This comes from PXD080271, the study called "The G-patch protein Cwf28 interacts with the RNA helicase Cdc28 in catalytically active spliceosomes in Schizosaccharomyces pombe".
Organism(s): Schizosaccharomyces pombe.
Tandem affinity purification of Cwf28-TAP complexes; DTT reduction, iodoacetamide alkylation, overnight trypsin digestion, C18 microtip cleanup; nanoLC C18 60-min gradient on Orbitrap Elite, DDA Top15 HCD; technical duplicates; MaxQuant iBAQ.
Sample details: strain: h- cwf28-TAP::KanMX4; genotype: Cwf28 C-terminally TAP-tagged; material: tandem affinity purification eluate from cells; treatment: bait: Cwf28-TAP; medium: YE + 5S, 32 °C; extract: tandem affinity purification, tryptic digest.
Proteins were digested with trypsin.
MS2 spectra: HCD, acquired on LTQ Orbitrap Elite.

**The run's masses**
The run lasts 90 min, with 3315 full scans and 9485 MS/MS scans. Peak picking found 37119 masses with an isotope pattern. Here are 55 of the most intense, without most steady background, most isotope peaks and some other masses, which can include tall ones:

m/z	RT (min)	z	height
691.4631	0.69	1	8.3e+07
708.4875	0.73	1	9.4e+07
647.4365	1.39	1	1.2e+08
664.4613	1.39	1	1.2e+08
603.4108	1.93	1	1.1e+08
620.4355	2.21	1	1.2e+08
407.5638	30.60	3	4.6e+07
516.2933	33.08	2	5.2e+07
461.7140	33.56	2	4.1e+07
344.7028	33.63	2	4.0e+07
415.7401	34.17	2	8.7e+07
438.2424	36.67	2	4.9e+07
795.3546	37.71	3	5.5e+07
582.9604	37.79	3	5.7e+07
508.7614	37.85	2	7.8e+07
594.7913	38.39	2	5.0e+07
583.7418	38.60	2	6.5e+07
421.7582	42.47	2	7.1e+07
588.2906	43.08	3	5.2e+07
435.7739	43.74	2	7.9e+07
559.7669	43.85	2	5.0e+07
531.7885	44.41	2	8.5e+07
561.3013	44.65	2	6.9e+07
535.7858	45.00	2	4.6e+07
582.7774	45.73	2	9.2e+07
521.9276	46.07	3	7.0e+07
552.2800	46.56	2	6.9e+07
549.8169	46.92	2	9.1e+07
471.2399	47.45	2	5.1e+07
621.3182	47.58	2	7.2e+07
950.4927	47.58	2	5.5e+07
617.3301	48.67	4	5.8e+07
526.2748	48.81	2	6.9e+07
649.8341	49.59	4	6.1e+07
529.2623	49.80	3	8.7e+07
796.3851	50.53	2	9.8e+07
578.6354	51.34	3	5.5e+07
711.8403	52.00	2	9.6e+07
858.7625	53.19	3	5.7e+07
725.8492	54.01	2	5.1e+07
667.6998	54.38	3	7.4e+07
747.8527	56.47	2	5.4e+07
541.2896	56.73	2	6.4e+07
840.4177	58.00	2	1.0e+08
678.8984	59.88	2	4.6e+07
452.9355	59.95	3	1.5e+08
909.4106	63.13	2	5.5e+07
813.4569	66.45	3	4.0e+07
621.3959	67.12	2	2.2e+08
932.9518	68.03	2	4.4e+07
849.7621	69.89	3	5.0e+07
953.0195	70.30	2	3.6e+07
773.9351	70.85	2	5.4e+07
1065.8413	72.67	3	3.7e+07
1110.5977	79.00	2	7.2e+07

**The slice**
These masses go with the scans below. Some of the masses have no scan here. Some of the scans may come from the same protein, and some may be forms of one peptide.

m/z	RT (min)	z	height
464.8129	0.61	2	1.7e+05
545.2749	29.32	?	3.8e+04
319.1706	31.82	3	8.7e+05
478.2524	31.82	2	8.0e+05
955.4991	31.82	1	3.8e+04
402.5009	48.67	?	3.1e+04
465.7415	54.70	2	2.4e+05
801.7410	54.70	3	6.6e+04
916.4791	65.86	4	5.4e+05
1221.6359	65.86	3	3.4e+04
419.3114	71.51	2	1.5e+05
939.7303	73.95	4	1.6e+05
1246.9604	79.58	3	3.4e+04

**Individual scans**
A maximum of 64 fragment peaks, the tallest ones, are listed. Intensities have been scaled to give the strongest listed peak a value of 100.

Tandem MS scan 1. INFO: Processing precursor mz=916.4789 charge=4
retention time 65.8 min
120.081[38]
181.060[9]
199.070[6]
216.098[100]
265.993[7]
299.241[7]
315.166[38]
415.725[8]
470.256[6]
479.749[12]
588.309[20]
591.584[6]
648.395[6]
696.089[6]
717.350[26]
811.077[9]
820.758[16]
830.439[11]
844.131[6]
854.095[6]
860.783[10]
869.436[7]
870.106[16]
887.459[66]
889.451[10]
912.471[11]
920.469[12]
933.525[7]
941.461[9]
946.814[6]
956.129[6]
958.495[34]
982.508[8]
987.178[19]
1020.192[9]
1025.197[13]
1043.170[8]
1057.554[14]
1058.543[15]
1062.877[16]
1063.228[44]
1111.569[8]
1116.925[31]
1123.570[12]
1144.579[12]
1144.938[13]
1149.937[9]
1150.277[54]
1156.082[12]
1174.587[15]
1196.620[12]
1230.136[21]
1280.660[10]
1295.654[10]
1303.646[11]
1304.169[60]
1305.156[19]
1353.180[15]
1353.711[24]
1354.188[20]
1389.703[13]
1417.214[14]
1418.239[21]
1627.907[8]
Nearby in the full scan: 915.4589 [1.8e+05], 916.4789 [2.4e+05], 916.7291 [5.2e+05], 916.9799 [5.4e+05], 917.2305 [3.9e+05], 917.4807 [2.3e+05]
Suggested sequence: SQVYNITVAQHITSLAVHPDGNLFVAGLENGELR
Match confidence: strong
From: Pre-mRNA-processing factor 19 (prp19, O14011)
Peak assignments:
ion	m/z
immonium F	120.08
b2-NH3	199.07
b2	216.10
b3	315.17
y7^2	415.73
y9^2	479.75
y5	588.31
y6	717.35
y7	830.44
b24^3	869.44
y8	887.46
y9-NH3	941.46
y9	958.50
y10	1057.55
y31^3	1116.93
y32^3	1149.94
b23^2	1230.14
b24^2	1303.65
b25^2	1353.18
b27^2	1417.21

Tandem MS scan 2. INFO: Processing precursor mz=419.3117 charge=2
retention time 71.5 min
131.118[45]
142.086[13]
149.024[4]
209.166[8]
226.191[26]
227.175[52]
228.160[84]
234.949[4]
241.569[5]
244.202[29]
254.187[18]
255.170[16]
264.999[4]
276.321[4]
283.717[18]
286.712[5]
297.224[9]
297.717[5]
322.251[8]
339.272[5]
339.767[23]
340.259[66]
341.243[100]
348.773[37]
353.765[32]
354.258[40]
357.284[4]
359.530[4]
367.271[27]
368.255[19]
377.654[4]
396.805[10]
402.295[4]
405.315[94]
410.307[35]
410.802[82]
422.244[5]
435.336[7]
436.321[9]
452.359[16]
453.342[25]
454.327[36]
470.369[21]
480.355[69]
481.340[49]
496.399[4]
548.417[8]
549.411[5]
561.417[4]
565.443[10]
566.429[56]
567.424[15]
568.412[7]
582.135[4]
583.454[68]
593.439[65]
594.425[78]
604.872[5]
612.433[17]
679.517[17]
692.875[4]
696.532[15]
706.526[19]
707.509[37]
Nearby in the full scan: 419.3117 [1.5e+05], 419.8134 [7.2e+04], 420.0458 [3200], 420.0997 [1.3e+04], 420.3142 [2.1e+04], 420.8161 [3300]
Suggested sequence: not identified

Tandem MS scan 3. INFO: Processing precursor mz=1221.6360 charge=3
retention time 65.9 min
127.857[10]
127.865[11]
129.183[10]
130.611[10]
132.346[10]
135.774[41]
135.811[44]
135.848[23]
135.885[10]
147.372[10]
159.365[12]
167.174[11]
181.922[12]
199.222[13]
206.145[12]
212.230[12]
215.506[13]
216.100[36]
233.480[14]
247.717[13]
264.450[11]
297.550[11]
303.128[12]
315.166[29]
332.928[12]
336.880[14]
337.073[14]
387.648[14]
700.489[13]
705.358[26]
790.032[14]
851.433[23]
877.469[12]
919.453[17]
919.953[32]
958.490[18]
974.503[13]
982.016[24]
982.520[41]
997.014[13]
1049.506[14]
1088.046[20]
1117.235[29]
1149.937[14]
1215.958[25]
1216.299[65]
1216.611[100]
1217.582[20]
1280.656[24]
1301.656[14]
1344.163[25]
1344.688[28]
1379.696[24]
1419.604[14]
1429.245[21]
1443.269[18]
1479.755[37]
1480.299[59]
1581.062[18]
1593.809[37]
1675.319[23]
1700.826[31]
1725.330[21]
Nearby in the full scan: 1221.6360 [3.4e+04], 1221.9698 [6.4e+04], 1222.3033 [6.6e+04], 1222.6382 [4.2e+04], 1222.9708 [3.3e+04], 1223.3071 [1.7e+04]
The same neutral mass as scan 1, at another charge and at about the same time. Shared peaks include scan 1's b2, b3, y9 and y32^3.
Suggested sequence: SQVYNITVAQHITSLAVHPDGNLFVAGLENGELR
Match confidence: strong
From: Pre-mRNA-processing factor 19 (prp19, O14011)
Peak assignments:
ion	m/z
b2	216.10
b3	315.17
b6	705.36
y17^2	919.45
y17^2 iso1	919.95
y9	958.49
b18^2	982.02
b18^2 iso1	982.52
b20^2	1088.05
y32^3	1149.94
prec-NH3^3	1215.96
prec-NH3^3 iso1	1216.30
b25-NH3^2	1344.69
y26^2	1379.70
y27^2	1429.25
y28^2	1479.76
y16	1700.83

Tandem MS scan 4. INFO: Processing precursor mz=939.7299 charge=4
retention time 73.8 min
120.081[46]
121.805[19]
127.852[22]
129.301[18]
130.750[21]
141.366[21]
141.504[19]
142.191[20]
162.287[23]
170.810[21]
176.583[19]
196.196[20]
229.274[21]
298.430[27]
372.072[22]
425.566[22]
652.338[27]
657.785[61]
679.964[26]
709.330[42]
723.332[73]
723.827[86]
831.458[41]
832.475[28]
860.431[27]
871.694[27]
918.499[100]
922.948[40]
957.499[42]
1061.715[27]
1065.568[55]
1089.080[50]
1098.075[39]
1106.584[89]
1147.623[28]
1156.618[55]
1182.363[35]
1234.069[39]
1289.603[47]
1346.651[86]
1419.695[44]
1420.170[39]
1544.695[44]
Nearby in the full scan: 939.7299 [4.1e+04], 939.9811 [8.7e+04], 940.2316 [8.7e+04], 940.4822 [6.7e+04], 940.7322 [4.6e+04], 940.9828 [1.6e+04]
Suggested sequence: C[Carbamidomethyl]MSQTHVSSISNLVWLNELHQLLFSTSNGAILR
Match confidence: weak
From: Pre-mRNA-processing factor 19 (prp19, O14011), if the peptide is right
Peak assignments:
ion	m/z
immonium F	120.08
b12-H2O^2	657.79
b13^2	723.33
y8	831.46
y9	918.50
y10	1065.57
y19-NH3^2	1098.08
y19^2	1106.58
y20-NH3^2	1147.62
b22^2	1289.60
b24^2	1419.70
b14	1544.70

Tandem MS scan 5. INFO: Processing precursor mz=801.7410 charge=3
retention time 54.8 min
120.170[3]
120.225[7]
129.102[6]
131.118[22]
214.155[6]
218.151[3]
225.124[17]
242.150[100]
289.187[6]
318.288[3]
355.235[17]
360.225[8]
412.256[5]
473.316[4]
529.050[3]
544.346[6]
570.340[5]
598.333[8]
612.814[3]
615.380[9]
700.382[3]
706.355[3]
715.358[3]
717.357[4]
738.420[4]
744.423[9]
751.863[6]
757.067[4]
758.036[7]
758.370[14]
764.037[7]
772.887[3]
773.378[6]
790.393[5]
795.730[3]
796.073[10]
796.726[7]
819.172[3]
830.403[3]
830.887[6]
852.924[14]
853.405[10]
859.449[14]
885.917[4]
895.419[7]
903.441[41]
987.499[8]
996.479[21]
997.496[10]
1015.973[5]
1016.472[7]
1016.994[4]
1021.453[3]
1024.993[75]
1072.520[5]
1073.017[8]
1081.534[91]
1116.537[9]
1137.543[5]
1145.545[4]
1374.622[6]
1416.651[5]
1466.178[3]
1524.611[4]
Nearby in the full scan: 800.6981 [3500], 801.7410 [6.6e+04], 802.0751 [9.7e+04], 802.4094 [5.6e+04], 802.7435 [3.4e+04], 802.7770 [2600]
Suggested sequence: LQLGWTTTKEEEQDEAALAAAK
Match confidence: very strong
From: Eukaryotic translation initiation factor 3 subunit G (tif35, P78795)
Peak assignments:
ion	m/z
y1-H2O	129.10
a2	214.16
y2	218.15
b2-NH3	225.12
b2	242.15
y3	289.19
b3	355.24
y4	360.23
b4	412.26
y5	473.32
y6	544.35
a5	570.34
b5	598.33
y7	615.38
y8	744.42
y14^2	751.86
b13^2	772.89
prec-H2O^3	795.73
prec-NH3^3	796.07
b14^2	830.40
y16^2	852.92
y9	859.45
b15-H2O^2	885.92
y17^2	903.44
y10	987.50
y18^2	996.48
y19-H2O^2	1015.97
y19-NH3^2	1016.47
y19^2	1024.99
y20-H2O^2	1072.52
y20-NH3^2	1073.02
y20^2	1081.53
y11	1116.54
y21^2	1145.55
y13	1374.62

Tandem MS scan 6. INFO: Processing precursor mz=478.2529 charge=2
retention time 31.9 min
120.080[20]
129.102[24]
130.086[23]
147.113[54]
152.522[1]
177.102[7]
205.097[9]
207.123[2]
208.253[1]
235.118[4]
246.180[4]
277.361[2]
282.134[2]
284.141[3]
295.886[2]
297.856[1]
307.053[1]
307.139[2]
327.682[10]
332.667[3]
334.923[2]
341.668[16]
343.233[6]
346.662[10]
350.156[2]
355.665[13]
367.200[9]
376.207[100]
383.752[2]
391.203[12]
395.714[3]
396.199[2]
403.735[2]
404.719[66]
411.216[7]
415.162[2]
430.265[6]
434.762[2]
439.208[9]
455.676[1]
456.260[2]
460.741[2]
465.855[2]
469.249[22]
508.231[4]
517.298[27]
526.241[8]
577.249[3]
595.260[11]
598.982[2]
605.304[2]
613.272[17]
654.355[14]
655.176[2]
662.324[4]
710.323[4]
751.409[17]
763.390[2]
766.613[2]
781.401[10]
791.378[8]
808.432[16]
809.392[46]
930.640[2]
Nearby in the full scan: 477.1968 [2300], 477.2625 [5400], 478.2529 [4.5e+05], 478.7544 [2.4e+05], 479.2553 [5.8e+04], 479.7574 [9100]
Suggested sequence: FGPHSSPVK
Match confidence: very strong
From: Pre-mRNA-processing factor 19 (prp19, O14011)
Peak assignments:
ion	m/z
immonium F	120.08
y1-H2O	129.10
y1-NH3	130.09
y1	147.11
a2	177.10
b2	205.10
y4-NH3^2	207.12
internal-PH	235.12
y2	246.18
b3-H2O	284.14
b6^2	307.14
y6^2	327.68
y3	343.23
b7-H2O^2	346.66
b7^2	355.67
y7-H2O^2	367.20
y7^2	376.21
y8-H2O^2	395.71
b8-H2O^2	396.20
y8^2	404.72
a4	411.22
y4	430.27
b4	439.21
prec-H2O^2	469.25
b5-H2O	508.23
y5	517.30
b5	526.24
b6-H2O	595.26
internal-PHSSPV	605.30
b6	613.27
y6	654.36
b7	710.32
y7	751.41
a8	781.40
b8-H2O	791.38
y8	808.43
b8	809.39

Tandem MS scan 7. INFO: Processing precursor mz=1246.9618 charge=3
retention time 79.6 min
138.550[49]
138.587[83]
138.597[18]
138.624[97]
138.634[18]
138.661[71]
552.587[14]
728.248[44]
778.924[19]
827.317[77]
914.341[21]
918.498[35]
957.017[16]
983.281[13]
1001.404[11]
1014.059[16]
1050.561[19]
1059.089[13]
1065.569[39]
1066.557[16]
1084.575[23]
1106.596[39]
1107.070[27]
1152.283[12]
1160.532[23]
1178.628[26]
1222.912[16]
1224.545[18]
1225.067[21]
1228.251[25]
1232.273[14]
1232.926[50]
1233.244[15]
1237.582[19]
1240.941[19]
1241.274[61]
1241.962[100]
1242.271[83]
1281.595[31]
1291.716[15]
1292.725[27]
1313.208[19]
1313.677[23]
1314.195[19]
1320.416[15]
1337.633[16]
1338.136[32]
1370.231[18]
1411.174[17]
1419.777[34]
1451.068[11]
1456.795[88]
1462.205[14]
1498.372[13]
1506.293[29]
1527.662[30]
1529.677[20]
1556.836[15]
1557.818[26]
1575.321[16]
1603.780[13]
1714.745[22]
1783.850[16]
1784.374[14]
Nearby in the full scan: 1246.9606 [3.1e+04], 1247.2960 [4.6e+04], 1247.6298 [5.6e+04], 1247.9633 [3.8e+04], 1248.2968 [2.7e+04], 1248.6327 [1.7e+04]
Suggested sequence: C[Carbamidomethyl]MSQ[Ammonia-loss]THVSSISNLVWLNELHQLLFSTSNGAILR
Match confidence: very weak
From: Pre-mRNA-processing factor 19 (prp19, O14011), if the peptide is right
Peak assignments:
ion	m/z
b6	728.25
y14^2	778.92
b7	827.32
b8	914.34
y9	918.50
y17^2	957.02
y10	1065.57
y19^2	1106.60
b20^2	1160.53
y11	1178.63
b21^2	1224.55
prec-H2O^3	1240.94
prec-NH3^3	1241.27
y12	1291.72
y23^2	1313.21
b23^2	1337.63
b23^2 iso1	1338.14
b24^2	1411.17
y13	1419.78
y26^2	1456.80
y27^2	1506.29
b14	1527.66
y14	1556.84

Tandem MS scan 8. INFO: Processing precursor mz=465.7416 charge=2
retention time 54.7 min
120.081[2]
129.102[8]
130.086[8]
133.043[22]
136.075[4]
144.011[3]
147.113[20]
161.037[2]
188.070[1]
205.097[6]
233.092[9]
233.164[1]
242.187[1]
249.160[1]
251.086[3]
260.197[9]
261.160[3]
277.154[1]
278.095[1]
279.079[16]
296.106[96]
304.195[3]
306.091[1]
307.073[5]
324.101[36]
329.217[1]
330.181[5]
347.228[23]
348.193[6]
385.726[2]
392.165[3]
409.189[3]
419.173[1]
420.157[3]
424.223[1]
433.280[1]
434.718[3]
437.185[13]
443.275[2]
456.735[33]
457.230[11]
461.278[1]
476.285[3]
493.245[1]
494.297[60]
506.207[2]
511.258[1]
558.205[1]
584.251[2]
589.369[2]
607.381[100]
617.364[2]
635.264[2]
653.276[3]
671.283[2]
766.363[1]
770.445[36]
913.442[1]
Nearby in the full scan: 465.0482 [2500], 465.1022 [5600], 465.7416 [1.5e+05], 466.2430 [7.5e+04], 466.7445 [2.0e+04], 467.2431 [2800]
Suggested sequence: C[Carbamidomethyl]YIFSLK
Match confidence: very strong
From: Pre-mRNA-processing factor 19 (prp19, O14011)
Peak assignments:
ion	m/z
immonium F	120.08
y1-H2O	129.10
y1-NH3	130.09
a1	133.04
immonium Y	136.08
y1	147.11
internal-IF-CO	233.16
y2-H2O	242.19
internal-YI-CO	249.16
y2	260.20
internal-IF	261.16
internal-YI	277.15
a2	296.11
y5^2	304.20
b2-H2O	306.09
b2	324.10
y3-H2O	329.22
internal-IFS-H2O	330.18
y3	347.23
internal-IFS	348.19
y6^2	385.73
a3	409.19
b3-H2O	419.17
internal-YIF	424.22
b3	437.19
prec-H2O^2	456.74
prec-NH3^2	457.23
internal-IFSL	461.28
y4-H2O	476.29
y4	494.30
internal-YIFS	511.26
b4	584.25
y5-H2O	589.37
y5	607.38
b5-H2O	653.28
b5	671.28
b6-H2O	766.36
y6	770.45

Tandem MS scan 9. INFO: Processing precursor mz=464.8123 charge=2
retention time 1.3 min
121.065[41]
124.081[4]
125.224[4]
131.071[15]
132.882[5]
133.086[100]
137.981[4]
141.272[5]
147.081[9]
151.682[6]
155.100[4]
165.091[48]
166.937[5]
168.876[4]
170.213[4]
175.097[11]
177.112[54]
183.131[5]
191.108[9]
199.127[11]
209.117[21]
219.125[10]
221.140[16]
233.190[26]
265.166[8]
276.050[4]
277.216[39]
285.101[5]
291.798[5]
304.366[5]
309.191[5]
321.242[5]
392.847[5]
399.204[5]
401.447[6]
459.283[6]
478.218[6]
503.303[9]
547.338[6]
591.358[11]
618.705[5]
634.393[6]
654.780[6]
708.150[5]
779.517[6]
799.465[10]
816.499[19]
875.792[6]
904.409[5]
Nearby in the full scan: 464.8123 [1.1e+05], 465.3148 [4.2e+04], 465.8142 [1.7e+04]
Suggested sequence: not identified

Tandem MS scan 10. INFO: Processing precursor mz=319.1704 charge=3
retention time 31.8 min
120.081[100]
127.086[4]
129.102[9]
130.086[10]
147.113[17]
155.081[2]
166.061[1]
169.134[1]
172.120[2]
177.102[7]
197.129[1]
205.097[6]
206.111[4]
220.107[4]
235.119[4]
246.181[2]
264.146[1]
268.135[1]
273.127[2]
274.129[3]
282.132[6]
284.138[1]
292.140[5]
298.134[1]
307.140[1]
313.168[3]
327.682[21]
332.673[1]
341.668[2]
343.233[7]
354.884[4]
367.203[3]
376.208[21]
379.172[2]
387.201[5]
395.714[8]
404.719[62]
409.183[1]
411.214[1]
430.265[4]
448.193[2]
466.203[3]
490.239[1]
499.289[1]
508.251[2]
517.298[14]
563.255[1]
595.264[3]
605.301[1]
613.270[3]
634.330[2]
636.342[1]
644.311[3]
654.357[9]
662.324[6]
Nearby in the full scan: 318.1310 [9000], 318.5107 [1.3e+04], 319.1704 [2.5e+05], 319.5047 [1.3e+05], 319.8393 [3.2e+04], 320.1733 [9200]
The same neutral mass as scan 6, at another charge and at about the same time. Recurring here: that scan's y2, y3, y4, y5, y6, y6^2, y7^2 and y8^2.
Suggested sequence: FGPHSSPVK
Match confidence: very strong
From: Pre-mRNA-processing factor 19 (prp19, O14011)
Peak assignments:
ion	m/z
immonium F	120.08
internal-GP-CO	127.09
y1-H2O	129.10
y1-NH3	130.09
y1	147.11
internal-GP	155.08
internal-PV-CO	169.13
y3^2	172.12
a2	177.10
internal-PV	197.13
b2	205.10
b4^2	220.11
internal-PH	235.12
y2	246.18
b3-H2O	284.14
internal-GPH	292.14
b6-H2O^2	298.13
b6^2	307.14
prec-H2O^3	313.17
y6^2	327.68
y3	343.23
y7-H2O^2	367.20
y7^2	376.21
internal-GPHS	379.17
y8-H2O^2	395.71
y8^2	404.72
internal-PHSS	409.18
y4	430.27
y5-H2O	499.29
y5	517.30
b6-H2O	595.26
internal-PHSSPV	605.30
b6	613.27
y6-H2O	636.34
y6	654.36

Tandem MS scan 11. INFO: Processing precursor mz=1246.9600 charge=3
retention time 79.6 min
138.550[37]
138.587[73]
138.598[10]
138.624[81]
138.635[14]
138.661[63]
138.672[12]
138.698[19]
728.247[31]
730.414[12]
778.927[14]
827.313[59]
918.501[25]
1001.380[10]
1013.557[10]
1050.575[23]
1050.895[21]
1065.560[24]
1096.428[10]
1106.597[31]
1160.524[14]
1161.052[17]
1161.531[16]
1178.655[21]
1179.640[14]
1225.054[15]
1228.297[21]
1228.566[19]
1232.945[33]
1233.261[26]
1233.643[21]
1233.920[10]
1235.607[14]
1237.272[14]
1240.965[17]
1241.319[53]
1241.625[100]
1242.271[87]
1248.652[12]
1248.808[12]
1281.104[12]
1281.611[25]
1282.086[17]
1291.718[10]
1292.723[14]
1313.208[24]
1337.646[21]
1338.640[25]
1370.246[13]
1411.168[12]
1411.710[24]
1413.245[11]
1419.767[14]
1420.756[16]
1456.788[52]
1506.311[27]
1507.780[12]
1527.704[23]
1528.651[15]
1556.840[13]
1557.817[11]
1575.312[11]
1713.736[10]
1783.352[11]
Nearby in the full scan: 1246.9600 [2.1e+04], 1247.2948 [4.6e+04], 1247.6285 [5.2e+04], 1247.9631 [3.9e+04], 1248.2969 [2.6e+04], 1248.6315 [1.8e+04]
Suggested sequence: C[Pyro-carbamidomethyl]MSQTHVSSISNLVWLNELHQLLFSTSNGAILR
Match confidence: very weak
From: Pre-mRNA-processing factor 19 (prp19, O14011), if the peptide is right
Peak assignments:
ion	m/z
b6	728.25
y7	730.41
y14^2	778.93
b7	827.31
y9	918.50
b9	1001.38
y18^2	1013.56
y10	1065.56
b10-H2O	1096.43
y19^2	1106.60
b20^2	1160.52
y11	1178.66
prec-H2O^3	1240.97
b22^2	1281.10
b22^2 iso1	1281.61
y12	1291.72
y12 iso1	1292.72
y23^2	1313.21
b23^2	1337.65
b24^2	1411.17
y25^2	1413.25
y13	1419.77
y26^2	1456.79
y27^2	1506.31
b14	1527.70
y14	1556.84
b15	1713.74

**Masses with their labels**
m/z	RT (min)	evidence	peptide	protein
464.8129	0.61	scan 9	unassigned	-
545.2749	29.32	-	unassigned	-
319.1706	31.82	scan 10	FGPHSSPVK	prp19
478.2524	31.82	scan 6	FGPHSSPVK	prp19
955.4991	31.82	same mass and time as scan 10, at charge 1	FGPHSSPVK	prp19
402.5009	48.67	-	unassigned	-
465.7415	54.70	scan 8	C[Carbamidomethyl]YIFSLK	prp19
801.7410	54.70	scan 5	LQLGWTTTKEEEQDEAALAAAK	tif35
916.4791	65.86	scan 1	SQVYNITVAQHITSLAVHPDGNLFVAGLENGELR	prp19
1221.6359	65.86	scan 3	SQVYNITVAQHITSLAVHPDGNLFVAGLENGELR	prp19
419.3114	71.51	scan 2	unassigned	-
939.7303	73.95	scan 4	C[Carbamidomethyl]MSQTHVSSISNLVWLNELHQLLFSTSNGAILR (uncertain)	prp19, if the peptide is right
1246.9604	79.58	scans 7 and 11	C[Carbamidomethyl]MSQ[Ammonia-loss]THVSSISNLVWLNELHQLLFSTSNGAILR (only a guess)	prp19, if the peptide is right

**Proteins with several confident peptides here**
- Scans 1, 3, 6, 8 and 10: 3 peptides of Pre-mRNA-processing factor 19 (prp19, O14011). These scans cover residues 318-358 and 371-379 of its 488 residues. Scans 4, 7 and 11 may belong here too.